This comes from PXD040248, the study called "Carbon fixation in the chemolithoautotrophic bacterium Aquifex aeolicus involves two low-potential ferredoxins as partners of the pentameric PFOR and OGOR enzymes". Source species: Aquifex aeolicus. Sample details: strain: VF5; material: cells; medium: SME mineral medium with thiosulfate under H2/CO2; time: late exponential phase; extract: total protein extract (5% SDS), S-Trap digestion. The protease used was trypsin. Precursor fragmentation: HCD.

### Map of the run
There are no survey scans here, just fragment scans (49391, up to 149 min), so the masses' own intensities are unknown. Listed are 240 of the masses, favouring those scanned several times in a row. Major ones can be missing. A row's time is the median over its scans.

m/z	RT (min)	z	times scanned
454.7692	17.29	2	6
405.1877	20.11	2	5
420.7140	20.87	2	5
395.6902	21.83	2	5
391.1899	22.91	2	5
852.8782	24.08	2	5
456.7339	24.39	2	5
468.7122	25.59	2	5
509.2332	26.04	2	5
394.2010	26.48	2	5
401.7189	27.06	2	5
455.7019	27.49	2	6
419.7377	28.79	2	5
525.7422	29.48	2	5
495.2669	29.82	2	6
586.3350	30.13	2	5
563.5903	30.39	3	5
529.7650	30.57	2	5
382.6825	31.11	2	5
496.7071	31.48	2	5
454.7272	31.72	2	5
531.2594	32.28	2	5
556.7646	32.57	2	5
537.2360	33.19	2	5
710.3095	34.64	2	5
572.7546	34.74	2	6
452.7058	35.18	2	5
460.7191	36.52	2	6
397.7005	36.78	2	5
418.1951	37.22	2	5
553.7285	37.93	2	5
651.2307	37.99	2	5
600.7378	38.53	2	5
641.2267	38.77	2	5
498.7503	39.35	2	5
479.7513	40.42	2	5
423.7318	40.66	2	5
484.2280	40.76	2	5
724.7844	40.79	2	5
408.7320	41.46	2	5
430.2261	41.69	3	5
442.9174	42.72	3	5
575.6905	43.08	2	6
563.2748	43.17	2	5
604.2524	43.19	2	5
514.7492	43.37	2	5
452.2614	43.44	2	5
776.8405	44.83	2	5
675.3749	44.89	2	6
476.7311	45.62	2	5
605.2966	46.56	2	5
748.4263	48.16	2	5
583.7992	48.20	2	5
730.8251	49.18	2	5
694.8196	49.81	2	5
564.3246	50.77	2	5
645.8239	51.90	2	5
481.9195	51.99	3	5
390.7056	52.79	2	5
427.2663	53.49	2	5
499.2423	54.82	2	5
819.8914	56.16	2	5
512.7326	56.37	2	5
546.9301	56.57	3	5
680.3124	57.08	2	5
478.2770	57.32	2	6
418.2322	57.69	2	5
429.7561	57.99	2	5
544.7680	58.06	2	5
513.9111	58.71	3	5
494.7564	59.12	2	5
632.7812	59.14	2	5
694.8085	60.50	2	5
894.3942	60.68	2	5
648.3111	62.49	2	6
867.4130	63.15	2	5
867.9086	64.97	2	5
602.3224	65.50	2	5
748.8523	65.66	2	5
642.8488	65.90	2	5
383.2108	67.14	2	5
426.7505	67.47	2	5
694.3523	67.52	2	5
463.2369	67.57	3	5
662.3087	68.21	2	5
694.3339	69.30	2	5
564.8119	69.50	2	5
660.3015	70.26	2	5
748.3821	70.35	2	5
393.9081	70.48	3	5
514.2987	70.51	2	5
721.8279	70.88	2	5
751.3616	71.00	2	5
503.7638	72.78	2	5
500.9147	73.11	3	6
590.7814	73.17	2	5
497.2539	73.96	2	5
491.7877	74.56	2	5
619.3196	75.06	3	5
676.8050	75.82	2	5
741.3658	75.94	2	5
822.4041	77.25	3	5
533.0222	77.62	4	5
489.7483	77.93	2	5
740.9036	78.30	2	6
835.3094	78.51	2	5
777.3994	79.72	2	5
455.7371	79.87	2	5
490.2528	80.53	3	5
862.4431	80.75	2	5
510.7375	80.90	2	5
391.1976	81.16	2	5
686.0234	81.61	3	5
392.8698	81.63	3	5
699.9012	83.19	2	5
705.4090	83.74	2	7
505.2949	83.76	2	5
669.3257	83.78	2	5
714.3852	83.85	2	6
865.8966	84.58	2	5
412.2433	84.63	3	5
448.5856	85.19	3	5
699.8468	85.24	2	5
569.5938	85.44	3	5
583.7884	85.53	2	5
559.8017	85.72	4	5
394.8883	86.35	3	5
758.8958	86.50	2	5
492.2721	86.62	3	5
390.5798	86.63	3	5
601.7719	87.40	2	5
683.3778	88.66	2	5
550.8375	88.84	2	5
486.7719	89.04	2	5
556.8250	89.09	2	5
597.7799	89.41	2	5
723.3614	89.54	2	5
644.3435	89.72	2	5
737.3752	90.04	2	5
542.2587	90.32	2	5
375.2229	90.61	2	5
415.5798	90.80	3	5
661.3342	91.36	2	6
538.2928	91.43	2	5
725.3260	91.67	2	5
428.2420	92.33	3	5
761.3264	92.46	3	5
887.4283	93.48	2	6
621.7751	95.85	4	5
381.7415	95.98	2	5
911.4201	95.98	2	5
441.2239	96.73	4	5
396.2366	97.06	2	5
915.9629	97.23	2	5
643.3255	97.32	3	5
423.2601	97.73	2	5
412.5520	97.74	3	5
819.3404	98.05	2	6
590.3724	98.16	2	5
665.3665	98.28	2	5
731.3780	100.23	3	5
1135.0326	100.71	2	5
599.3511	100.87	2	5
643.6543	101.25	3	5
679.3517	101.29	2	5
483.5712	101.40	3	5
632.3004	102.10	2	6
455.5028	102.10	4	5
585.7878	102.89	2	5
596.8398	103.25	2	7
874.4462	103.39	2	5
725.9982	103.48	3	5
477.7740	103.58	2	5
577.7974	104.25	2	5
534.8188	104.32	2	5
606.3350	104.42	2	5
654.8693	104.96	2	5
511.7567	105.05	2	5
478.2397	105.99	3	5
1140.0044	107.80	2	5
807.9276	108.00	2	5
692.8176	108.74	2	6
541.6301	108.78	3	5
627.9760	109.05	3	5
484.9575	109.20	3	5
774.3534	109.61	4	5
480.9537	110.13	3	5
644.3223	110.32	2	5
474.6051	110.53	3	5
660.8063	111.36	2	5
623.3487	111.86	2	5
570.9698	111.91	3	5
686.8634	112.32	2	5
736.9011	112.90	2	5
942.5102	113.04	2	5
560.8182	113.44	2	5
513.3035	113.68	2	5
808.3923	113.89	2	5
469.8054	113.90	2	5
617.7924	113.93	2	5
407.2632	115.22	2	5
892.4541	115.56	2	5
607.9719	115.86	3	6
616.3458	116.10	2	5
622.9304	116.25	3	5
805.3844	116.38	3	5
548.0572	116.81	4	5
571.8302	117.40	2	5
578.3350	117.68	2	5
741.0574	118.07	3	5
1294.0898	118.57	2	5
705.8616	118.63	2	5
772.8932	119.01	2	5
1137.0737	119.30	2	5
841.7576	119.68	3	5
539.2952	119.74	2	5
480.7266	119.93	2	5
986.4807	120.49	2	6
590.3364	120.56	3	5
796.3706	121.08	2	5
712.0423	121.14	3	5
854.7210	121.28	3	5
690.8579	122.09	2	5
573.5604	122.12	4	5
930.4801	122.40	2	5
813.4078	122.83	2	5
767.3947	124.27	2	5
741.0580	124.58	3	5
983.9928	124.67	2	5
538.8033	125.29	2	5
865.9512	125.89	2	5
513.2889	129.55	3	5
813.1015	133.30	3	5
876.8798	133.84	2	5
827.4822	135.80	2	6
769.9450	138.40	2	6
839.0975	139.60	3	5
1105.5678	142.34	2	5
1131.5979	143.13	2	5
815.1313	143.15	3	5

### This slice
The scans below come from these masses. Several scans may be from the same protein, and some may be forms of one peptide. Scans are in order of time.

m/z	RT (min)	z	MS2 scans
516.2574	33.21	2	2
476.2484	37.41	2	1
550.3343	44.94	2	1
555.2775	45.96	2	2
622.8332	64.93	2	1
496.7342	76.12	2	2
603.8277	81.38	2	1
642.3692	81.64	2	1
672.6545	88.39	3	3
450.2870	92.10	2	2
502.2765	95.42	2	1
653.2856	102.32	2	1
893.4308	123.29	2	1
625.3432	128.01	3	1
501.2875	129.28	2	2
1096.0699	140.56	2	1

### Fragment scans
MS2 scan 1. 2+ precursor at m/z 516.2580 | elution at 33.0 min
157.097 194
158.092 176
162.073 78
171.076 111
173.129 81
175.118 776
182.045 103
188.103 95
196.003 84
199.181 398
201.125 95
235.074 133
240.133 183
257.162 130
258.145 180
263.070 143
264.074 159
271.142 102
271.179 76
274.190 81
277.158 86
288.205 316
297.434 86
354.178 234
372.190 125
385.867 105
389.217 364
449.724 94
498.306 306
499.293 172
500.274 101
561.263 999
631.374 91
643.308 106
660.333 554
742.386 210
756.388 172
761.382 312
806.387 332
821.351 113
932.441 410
Top candidate: VGNTVGDVDR
Posterior probability: 99%
Source protein: Xaa-pro dipeptidase (pepQ, O67493)
Fragment ions: y1 175.118 | y3 389.217 | y5 561.263 | y6 660.333 | y7 761.382 | y9 932.441 | b2 157.097 | b3 271.142 | b4 372.190 | b7 643.308 | b8 742.386 | y1-NH3 158.092 | b4-H2O 354.178 | int. TV-CO 173.129 | int. TV 201.125 | int. TVG-H2O 240.133 | int. TVG 258.145

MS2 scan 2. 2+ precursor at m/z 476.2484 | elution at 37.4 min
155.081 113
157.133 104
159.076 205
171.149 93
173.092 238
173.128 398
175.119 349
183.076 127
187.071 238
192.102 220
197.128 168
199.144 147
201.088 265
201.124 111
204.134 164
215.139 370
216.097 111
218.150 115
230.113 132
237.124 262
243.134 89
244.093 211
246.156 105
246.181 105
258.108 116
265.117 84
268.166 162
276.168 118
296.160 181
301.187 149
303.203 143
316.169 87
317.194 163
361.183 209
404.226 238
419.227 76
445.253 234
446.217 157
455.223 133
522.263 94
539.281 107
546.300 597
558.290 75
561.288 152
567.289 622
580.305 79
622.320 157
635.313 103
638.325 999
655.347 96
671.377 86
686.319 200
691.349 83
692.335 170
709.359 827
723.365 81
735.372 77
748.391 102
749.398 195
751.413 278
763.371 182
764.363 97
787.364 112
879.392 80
Top candidate: EAIAYQTR
Posterior probability: 99%
Source protein: Glycerol kinase (glpK, O66746)
Fragment ions: y1 175.119 | y2 276.168 | y3 404.226 | y4 567.289 | y5 638.325 | y6 751.413 | b2 201.088 | b2-H2O 183.076 | b3-H2O 296.160 | a2 173.092 | int. AIAY 419.227

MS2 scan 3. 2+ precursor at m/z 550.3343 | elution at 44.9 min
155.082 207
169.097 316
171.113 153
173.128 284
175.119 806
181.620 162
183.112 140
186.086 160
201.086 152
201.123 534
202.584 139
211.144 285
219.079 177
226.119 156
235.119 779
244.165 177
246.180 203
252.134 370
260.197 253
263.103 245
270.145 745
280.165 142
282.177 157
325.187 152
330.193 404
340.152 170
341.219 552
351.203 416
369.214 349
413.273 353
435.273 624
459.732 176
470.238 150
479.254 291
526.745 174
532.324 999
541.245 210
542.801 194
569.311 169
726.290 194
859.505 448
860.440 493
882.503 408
Top candidate: no reliable match

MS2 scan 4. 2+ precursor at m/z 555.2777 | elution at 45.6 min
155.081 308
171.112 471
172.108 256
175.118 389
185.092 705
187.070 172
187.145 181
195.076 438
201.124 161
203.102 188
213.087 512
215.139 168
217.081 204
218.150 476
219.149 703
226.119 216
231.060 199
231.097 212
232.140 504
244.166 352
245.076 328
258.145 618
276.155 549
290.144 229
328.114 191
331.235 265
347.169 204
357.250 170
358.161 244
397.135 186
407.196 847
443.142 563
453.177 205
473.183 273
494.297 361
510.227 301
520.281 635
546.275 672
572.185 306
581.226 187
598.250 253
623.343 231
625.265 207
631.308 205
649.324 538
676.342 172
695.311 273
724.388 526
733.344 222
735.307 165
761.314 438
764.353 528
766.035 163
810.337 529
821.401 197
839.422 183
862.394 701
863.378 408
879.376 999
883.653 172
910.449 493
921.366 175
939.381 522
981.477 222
Top candidate: QAADTEYLAK
Posterior probability: 99%
Source protein: Glycerol kinase (glpK, O66746)
Fragment ions: y2 218.150 | y3 331.235 | y4 494.297 | y5 623.343 | y6 724.388 | y7 839.422 | y8 910.449 | y9 981.477 | y2-NH3 201.124 | y7-H2O 821.401 | b6-H2O 598.250 | b7-H2O 761.314 | a2 172.108 | p-H2O^2 546.275

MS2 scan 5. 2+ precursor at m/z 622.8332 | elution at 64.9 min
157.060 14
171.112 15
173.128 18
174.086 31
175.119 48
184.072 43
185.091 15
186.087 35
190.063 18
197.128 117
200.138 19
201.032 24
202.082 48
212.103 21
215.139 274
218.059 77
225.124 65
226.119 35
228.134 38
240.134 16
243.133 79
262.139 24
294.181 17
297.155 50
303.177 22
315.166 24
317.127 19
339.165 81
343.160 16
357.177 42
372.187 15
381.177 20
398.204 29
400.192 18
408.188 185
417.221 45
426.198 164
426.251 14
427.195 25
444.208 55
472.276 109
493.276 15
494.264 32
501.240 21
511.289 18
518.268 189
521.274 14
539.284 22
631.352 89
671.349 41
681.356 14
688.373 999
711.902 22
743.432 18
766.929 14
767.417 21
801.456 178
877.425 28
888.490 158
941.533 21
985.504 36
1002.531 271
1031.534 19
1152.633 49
Top candidate: EINSIGITNQR
Posterior probability: 99%
Source protein: Glycerol kinase (glpK, O66746)
Fragment ions: y1 175.119 | y2 303.177 | y3 417.221 | y4 518.268 | y5 631.352 | y6 688.373 | y7 801.456 | y8 888.490 | y9 1002.531 | b2 243.133 | b3 357.177 | b4 444.208 | y3-NH3 400.192 | y4-NH3 501.240 | y6-NH3 671.349 | y9-NH3 985.504 | b2-H2O 225.124 | b3-H2O 339.165 | b4-H2O 426.198 | b5-H2O 539.284 | a2 215.139 | int. IG 171.112 | int. NS-CO 174.086 | int. NS-H2O 184.072 | int. IN-CO 200.138 | int. NS 202.082 | int. IN 228.134 | int. INS-H2O 297.155 | int. INS 315.166 | int. NSIG 372.187

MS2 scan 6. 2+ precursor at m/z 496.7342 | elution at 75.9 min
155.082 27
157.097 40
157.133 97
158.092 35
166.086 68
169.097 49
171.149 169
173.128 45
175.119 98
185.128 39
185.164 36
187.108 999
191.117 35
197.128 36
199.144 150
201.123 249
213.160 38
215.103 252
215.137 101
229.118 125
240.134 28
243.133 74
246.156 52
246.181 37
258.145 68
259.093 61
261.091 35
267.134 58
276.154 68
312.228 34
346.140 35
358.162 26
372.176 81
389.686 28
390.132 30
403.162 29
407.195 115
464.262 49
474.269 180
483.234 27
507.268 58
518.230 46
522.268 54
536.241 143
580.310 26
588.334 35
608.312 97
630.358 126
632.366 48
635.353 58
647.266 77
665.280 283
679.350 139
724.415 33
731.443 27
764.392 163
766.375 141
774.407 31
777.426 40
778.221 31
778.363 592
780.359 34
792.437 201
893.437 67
Top candidate: DVIEEMEK
Posterior probability: 99%
Source protein: Glycerol kinase (glpK, O66746)
Fragment ions: y2 276.154 | y3 407.195 | y4 536.241 | y5 665.280 | y6 778.363 | y6^2 389.686 | b2 215.103 | y2-H2O 258.145 | y4-H2O 518.230 | y5-H2O 647.266 | a2 187.108 | int. VI-CO 185.164 | int. VI 213.160 | int. IE-CO 215.137 | int. IE 243.133 | int. EE 259.093 | int. EM 261.091 | int. IEE 372.176 | int. EEM 390.132

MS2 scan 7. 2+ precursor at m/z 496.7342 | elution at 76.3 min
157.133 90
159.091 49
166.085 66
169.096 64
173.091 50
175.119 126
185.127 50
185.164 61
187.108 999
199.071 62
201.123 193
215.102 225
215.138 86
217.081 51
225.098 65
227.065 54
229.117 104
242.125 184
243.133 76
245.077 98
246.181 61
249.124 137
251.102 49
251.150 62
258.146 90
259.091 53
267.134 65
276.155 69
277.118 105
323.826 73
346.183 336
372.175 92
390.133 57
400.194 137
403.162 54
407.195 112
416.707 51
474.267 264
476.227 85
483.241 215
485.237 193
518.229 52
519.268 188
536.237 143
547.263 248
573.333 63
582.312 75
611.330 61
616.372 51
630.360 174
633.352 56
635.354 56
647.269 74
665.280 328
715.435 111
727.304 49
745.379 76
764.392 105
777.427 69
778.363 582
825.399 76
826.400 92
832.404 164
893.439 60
Same precursor as scan 6 and at about the same time. The peaks in common include scan 6's b2, y2, y3, y4, y5 and y6.
Top candidate: DVIEEMEK
Posterior probability: 99%
Source protein: Glycerol kinase (glpK, O66746)
Fragment ions: y2 276.155 | y3 407.195 | y4 536.237 | y5 665.280 | y6 778.363 | b2 215.102 | y2-H2O 258.146 | y4-H2O 518.229 | y5-H2O 647.269 | a2 187.108 | int. IEE 372.175 | int. EEM 390.133

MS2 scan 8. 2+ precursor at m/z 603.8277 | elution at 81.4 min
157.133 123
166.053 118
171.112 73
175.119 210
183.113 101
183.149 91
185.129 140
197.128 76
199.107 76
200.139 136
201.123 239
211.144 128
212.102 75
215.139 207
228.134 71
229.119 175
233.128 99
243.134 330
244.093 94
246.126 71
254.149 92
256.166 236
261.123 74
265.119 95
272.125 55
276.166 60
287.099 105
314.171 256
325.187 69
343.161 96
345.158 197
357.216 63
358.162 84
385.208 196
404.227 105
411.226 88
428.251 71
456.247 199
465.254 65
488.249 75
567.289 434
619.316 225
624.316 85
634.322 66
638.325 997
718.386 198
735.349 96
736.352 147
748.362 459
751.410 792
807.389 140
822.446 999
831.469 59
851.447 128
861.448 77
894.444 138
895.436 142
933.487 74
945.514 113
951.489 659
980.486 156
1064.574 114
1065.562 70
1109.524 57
Compared with scan 2, this peptide measures about 255.16 Da heavier. The peaks in common include that scan's y1, y2, y3, y4, y5 and y6. Moved by the same mass: that scan's b2 to 456.247 (b5 here).
Top candidate: AALEAIAYQTR
Posterior probability: 99%
Source protein: Glycerol kinase (glpK, O66746)
Fragment ions: y1 175.119 | y2 276.166 | y3 404.227 | y4 567.289 | y5 638.325 | y6 751.410 | y7 822.446 | y8 951.489 | y9 1064.574 | b3 256.166 | b4 385.208 | b5 456.247 | y8-H2O 933.487 | a4 357.216 | a5 428.251 | int. AL-CO 157.133 | int. AL 185.129 | int. LE-CO 215.139 | int. LE 243.134 | int. ALE 314.171
Probably mixed in: VEEVQGC(cam)LFK/2 at m/z 604.80, with b2 229.119 | b3 358.162 | y5 624.316 | y7 851.447 | y8 980.486 | y9 1109.524

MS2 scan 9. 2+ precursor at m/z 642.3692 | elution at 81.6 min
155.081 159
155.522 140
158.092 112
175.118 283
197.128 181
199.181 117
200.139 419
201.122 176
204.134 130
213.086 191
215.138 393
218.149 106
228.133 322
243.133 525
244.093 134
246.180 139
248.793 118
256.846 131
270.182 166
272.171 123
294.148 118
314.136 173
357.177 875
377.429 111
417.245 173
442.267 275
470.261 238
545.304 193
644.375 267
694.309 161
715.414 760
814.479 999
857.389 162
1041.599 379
Top candidate: LENIVAVQGGVGK
Posterior probability: 99%
Source protein: Xaa-pro dipeptidase (pepQ, O67493)
Fragment ions: y2 204.134 | y5 417.245 | y6 545.304 | y7 644.375 | y8 715.414 | y9 814.479 | y11 1041.599 | b2 243.133 | b3 357.177 | b4 470.261 | a2 215.138 | a4 442.267 | int. NI-CO 200.139 | int. NI 228.133 | int. EN 244.093 | int. VAV 270.182

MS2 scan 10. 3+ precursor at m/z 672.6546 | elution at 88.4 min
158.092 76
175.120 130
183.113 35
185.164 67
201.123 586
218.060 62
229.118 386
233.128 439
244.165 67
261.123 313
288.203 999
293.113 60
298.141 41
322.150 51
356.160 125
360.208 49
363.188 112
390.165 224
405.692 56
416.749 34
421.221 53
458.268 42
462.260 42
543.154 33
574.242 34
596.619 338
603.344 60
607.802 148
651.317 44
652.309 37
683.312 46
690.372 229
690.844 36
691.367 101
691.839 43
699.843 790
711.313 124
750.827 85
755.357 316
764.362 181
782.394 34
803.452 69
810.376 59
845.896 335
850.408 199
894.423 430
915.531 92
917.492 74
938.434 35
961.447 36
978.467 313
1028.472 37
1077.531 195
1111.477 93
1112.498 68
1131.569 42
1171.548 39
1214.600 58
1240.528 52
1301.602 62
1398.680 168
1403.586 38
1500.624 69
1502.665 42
Top candidate: VEPYEPSHVQC(cam)SSLDLR
Posterior probability: 99%
Source protein: dCTP deaminase, dUMP-forming (dcd, O67539)
Fragment ions: y1 175.120 | y2 288.203 | y5 603.344 | y6 690.372 | y7 850.408 | y8 978.467 | y9 1077.531 | y10 1214.600 | y10^2 607.802 | y11^2 651.317 | y12 1398.680 | y12^2 699.843 | y13^2 764.362 | y14^2 845.896 | y15^2 894.423 | y15^3 596.619 | b2 229.118 | b13 1500.624 | b13^2 750.827 | y1-NH3 158.092 | y8-NH3 961.447 | y12-H2O^2 690.844 | y13-H2O^2 755.357 | a2 201.123 | int. PY-CO 233.128 | int. PY 261.123 | int. YE 293.113 | int. PSH 322.150 | int. EPY 390.165 | int. PSHV 421.221 | int. PYEPSH 711.313

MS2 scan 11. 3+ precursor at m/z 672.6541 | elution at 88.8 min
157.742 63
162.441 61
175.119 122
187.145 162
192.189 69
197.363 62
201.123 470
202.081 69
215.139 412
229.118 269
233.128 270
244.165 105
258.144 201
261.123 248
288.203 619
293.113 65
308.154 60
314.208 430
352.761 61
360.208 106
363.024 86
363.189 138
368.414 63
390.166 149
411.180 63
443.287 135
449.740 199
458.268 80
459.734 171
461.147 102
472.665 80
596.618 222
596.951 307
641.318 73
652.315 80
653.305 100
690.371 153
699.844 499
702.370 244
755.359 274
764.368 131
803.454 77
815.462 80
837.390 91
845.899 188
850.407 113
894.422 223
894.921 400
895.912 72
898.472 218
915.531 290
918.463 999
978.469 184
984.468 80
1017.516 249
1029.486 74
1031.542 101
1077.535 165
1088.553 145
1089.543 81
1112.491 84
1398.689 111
The same precursor as scan 10 and at about the same time. Shared peaks include that scan's y8, y9, y12, y12^2, y13^2, y14^2, y15^2 and y15^3.
Top candidate: VEPYEPSHVQC(cam)SSLDLR
Posterior probability: 99%
Source protein: dCTP deaminase, dUMP-forming (dcd, O67539)
Fragment ions: y1 175.119 | y2 288.203 | y6 690.371 | y7 850.407 | y8 978.469 | y9 1077.535 | y12 1398.689 | y12^2 699.844 | y13^2 764.368 | y14^2 845.899 | y15^2 894.422 | y15^3 596.618 | b2 229.118 | y13-H2O^2 755.359 | y14-NH3^2 837.390 | a2 201.123 | int. EPY 390.166 | y15^3+i 596.951 | y15^2+i 894.921

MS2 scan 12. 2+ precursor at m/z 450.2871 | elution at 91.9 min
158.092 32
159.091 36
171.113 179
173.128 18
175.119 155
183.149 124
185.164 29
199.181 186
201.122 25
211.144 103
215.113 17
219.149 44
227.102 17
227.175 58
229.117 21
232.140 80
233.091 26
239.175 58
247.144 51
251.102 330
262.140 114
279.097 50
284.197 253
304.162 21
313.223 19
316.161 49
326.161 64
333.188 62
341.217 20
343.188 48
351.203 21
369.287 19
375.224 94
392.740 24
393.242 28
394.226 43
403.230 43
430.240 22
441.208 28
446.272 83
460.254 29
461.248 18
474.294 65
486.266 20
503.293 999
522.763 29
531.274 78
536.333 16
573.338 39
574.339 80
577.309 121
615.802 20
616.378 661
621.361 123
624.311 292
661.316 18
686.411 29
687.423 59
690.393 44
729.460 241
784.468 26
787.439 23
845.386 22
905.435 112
Top candidate: GIIIGITGR
Posterior probability: 99%
Source protein: Glycerol kinase (glpK, O66746)
Fragment ions: y1 175.119 | y2 232.140 | y3 333.188 | y4 446.272 | y5 503.293 | y6 616.378 | y7 729.460 | b2 171.113 | b3 284.197 | y1-NH3 158.092 | y2-NH3 215.113 | y3-NH3 316.161 | y5-NH3 486.266 | int. II-CO 199.181 | int. II 227.175

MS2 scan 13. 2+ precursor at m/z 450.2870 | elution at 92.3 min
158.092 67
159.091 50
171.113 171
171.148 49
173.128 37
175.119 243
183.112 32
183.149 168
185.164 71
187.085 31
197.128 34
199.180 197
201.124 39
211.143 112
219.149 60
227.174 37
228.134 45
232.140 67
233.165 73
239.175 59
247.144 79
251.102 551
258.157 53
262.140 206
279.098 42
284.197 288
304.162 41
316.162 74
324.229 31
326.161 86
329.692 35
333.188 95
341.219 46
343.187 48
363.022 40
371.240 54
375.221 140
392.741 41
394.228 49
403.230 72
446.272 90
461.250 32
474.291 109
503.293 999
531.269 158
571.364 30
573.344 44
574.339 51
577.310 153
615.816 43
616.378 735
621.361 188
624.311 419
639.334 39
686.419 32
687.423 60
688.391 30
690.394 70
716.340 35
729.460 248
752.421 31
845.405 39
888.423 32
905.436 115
The same precursor as scan 12 and at about the same time. The peaks in common include that scan's b3, y1, y2, y3, y4, y5, y6 and y7.
Top candidate: GIIIGITGR
Posterior probability: 99%
Source protein: Glycerol kinase (glpK, O66746)
Fragment ions: y1 175.119 | y2 232.140 | y3 333.188 | y4 446.272 | y5 503.293 | y6 616.378 | y7 729.460 | b2 171.113 | b3 284.197 | y1-NH3 158.092 | y3-NH3 316.162 | int. II-CO 199.180 | int. II 227.174

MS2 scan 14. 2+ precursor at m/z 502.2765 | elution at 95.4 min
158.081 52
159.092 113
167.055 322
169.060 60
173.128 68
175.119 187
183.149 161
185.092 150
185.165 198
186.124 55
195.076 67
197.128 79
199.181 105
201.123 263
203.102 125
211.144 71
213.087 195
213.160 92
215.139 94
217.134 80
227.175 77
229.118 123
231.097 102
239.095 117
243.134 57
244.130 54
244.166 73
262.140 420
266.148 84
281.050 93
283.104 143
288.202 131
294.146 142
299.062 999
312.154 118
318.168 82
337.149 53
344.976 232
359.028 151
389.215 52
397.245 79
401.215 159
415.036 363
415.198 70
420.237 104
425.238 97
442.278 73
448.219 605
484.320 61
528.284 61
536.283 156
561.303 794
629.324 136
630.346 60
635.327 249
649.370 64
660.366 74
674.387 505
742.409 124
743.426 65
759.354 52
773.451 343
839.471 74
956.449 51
Top candidate: ETVILWDK
Posterior probability: 99%
Source protein: Glycerol kinase (glpK, O66746)
Fragment ions: y2 262.140 | y3 448.219 | y4 561.303 | y5 674.387 | y6 773.451 | b2 231.097 | b6 742.409 | y2-H2O 244.130 | b2-H2O 213.087 | b3-H2O 312.154 | b4-H2O 425.238 | a2 203.102 | int. LWD 415.198 | int. ILWD 528.284 | W immonium 159.092

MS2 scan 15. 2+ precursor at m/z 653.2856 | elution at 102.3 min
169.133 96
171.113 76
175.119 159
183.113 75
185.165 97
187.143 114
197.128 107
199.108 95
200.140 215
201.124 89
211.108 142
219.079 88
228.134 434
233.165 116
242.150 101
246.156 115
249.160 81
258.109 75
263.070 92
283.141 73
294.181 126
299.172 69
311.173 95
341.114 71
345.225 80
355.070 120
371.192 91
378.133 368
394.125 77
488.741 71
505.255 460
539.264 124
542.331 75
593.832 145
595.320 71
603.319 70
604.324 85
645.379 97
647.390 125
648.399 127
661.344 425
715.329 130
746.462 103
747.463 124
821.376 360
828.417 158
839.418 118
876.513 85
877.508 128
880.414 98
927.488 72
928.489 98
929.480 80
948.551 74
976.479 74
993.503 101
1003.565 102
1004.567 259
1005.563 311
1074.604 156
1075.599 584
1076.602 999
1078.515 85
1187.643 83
Top candidate: none found
Several fragments fit a peptide of similar m/z: AGIEFGC(cam)TDGQC(cam)GVC(cam)VAR/3 at m/z 652.95, with y1 175.119 | b3 242.150 | y2 246.156 | y3 345.225 | b4 371.192 | y4 505.255 | y5 604.324 | y6 661.344 | y7 821.376

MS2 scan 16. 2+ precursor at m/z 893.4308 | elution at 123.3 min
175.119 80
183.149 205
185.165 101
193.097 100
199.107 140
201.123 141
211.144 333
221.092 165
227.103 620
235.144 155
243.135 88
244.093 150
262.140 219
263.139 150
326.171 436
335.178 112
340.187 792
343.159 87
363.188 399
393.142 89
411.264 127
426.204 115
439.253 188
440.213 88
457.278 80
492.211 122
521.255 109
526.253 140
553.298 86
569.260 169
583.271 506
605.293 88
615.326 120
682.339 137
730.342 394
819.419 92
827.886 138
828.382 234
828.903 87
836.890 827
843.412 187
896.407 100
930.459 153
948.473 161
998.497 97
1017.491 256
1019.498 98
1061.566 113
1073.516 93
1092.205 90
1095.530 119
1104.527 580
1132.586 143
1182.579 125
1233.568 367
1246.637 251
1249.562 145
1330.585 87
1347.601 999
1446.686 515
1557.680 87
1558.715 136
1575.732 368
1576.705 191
Top candidate: LPEVNESSSLFGYTDK
Posterior probability: 99%
Source protein: Glycerol kinase (glpK, O66746)
Fragment ions: y2 262.140 | y3 363.188 | y4 526.253 | y5 583.271 | y6 730.342 | y8 930.459 | y9 1017.491 | y10 1104.527 | y11 1233.568 | y12 1347.601 | y13 1446.686 | y14 1575.732 | y15^2 836.890 | b2 211.144 | b3 340.187 | b4 439.253 | b5 553.298 | b6 682.339 | y12-NH3 1330.585 | y15-H2O^2 827.886 | y15-NH3^2 828.382 | a2 183.149 | int. GY-CO 193.097 | int. PE-CO 199.107 | int. SL 201.123 | int. GY 221.092 | int. PE 227.103 | int. NE 244.093 | int. PEV 326.171 | int. EVN 343.159 | int. PEVN 440.213 | int. PEVNE 569.260

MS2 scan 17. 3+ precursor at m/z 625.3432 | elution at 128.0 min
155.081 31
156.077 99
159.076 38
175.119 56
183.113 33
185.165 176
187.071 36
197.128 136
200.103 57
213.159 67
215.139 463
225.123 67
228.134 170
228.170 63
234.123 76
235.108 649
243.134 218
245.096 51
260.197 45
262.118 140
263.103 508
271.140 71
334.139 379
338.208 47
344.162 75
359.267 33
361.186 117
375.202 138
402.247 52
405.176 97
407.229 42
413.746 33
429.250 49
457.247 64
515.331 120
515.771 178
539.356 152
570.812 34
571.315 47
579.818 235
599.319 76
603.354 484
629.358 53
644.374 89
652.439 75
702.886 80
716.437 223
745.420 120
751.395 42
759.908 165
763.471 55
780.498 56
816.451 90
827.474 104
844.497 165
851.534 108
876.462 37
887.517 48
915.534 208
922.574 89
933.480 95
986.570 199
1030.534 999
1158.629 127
Top candidate: ELLNFVKPGMTELQVR
Posterior probability: 99%
Source protein: Xaa-pro dipeptidase (pepQ, O67493)
Fragment ions: y1 175.119 | y3 402.247 | y4 515.331 | y5 644.374 | y6 745.420 | y7 876.462 | y8 933.480 | y9 1030.534 | y9^2 515.771 | y10 1158.629 | y10^2 579.818 | y11^2 629.358 | y12^2 702.886 | y13^2 759.908 | y14^2 816.451 | b2 243.134 | b7 844.497 | y10-H2O^2 570.812 | y13-NH3^2 751.395 | b2-H2O 225.123 | b3-H2O 338.208 | b5-H2O 599.319 | b7-NH3 827.474 | b7-H2O^2 413.746 | a2 215.139 | int. PG 155.081 | int. LN 228.134 | int. VK 228.170 | int. NF-CO 234.123 | int. NF 262.118 | int. NFV 361.186 | int. LNF 375.202 | y10-H2O^2+i 571.315

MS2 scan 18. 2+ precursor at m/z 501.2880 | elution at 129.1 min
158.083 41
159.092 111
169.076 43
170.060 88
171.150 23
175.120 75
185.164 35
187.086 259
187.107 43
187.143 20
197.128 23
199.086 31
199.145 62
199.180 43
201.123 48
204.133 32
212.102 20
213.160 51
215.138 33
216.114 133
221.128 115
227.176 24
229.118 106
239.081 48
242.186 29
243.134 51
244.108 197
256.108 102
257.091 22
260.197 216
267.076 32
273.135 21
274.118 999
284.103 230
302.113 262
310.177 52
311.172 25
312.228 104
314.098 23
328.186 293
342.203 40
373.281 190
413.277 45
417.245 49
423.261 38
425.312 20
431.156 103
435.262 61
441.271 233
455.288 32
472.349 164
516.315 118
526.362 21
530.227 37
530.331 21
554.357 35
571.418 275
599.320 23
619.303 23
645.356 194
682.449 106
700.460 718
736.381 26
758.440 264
Top candidate: DWEVVLIK
Posterior probability: 99%
Source protein: Xaa-pro dipeptidase (pepQ, O67493)
Fragment ions: y2 260.197 | y3 373.281 | y4 472.349 | y5 571.418 | y6 700.460 | b2 302.113 | b3 431.156 | b4 530.227 | y2-H2O 242.186 | y6-H2O 682.449 | y7-NH3^2 435.262 | b2-H2O 284.103 | a2 274.118 | int. VV-CO 171.150 | int. VL-CO 185.164 | int. VV 199.145 | int. LI-CO 199.180 | int. EV-CO 201.123 | int. VL 213.160 | int. LI 227.176 | int. EV 229.118 | int. EVV-H2O 310.177 | int. VVL 312.228 | int. EVV 328.186 | int. VVLI 425.312 | int. EVVL 441.271 | W immonium 159.092
Probably mixed in: GWLEVLER/2 at m/z 501.27, with y1 175.120 | b2 244.108 | y3 417.245 | y4 516.315 | y5 645.356 | y6 758.440

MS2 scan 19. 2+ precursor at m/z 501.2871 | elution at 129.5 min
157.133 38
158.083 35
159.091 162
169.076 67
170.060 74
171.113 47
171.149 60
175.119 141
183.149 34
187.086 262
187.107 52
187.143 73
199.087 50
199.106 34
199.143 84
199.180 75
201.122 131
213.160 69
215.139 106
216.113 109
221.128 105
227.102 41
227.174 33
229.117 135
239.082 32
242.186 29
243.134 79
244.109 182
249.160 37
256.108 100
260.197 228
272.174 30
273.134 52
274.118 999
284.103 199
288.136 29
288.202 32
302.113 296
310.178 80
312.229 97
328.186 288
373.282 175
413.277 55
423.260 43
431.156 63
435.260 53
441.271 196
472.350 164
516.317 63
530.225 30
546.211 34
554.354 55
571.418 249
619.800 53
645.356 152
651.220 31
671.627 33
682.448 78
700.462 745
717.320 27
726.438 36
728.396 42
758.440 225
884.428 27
The same precursor as scan 18 and at about the same time. The peaks in common include scan 18's b2, b3, b4, y2, y3, y4, y5 and y6.
Top candidate: DWEVVLIK
Posterior probability: 99%
Source protein: Xaa-pro dipeptidase (pepQ, O67493)
Fragment ions: y2 260.197 | y3 373.282 | y4 472.350 | y5 571.418 | y6 700.462 | b2 302.113 | b3 431.156 | b4 530.225 | y2-H2O 242.186 | y6-H2O 682.448 | y7-NH3^2 435.260 | b2-H2O 284.103 | a2 274.118 | int. VV-CO 171.149 | int. VV 199.143 | int. LI-CO 199.180 | int. EV-CO 201.122 | int. VL 213.160 | int. LI 227.174 | int. EV 229.117 | int. EVV-H2O 310.178 | int. VVL 312.229 | int. EVV 328.186 | int. EVVL 441.271 | W immonium 159.091

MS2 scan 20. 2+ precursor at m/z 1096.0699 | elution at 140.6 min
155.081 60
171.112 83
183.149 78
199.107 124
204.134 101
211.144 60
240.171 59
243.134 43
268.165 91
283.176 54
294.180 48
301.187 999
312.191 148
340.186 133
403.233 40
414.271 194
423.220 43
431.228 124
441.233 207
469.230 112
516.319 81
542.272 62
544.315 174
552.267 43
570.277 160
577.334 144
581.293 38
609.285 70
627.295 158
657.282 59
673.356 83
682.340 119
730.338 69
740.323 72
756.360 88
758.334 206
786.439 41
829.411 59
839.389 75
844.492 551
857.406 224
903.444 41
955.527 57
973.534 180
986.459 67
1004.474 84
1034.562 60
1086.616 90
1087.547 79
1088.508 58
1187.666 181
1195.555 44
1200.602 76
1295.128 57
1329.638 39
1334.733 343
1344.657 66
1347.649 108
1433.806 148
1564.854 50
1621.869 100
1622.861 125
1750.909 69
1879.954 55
Top candidate: TPIEEGMVFTIEPGIYLPGK
Posterior probability: 99%
Source protein: Xaa-pro dipeptidase (pepQ, O67493)
Fragment ions: y2 204.134 | y3 301.187 | y4 414.271 | y5 577.334 | y8 844.492 | y9 973.534 | y10 1086.616 | y11 1187.666 | y12 1334.733 | y13 1433.806 | y14 1564.854 | y15 1621.869 | y16 1750.909 | y17 1879.954 | b2 199.107 | b3 312.191 | b4 441.233 | b5 570.277 | b6 627.295 | b7 758.334 | b8 857.406 | b9 1004.474 | b12 1347.649 | y3-H2O 283.176 | y9-H2O 955.527 | b3-H2O 294.180 | b4-H2O 423.220 | b5-H2O 552.267 | b6-H2O 609.285 | b7-H2O 740.323 | b8-H2O 839.389 | b9-H2O 986.459 | b11-H2O 1200.602 | b12-H2O 1329.638 | a2 171.112 | a7 730.338 | a8 829.411 | p-NH3^2 1087.547 | int. PG 155.081 | int. PI-CO 183.149 | int. PI 211.144 | int. IE 243.134 | int. PGI 268.165 | int. PIE 340.186 | int. PGIY 431.228 | int. PIEE 469.230 | int. PGIYL 544.315 | y15+i 1622.861

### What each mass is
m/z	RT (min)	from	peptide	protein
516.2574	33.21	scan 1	VGNTVGDVDR	pepQ
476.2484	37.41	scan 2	EAIAYQTR	glpK
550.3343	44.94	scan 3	not assigned	-
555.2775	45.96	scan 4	QAADTEYLAK	glpK
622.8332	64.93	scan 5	EINSIGITNQR	glpK
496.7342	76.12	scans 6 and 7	DVIEEMEK	glpK
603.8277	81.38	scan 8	AALEAIAYQTR	glpK
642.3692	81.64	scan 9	LENIVAVQGGVGK	pepQ
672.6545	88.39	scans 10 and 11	VEPYEPSHVQC(cam)SSLDLR	dcd
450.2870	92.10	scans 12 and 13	GIIIGITGR	glpK
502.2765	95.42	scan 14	ETVILWDK	glpK
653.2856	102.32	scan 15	not assigned	-
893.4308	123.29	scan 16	LPEVNESSSLFGYTDK	glpK
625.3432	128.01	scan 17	ELLNFVKPGMTELQVR	pepQ
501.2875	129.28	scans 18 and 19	DWEVVLIK	pepQ
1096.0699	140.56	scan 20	TPIEEGMVFTIEPGIYLPGK	pepQ

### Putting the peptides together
- Scans 1, 9, 17, 18, 19 and 20: 5 peptides of Xaa-pro dipeptidase (pepQ, O67493). These scans cover residues 64-71, 147-162, 255-264, 306-325 and 330-342 of its 354 residues.
- Scans 2, 4, 5, 6, 7, 8, 12, 13, 14 and 16: 8 peptides of Glycerol kinase (glpK, O66746). These scans cover residues 69-87, 208-223, 317-326, 354-362 and 371-389 of its 492 residues.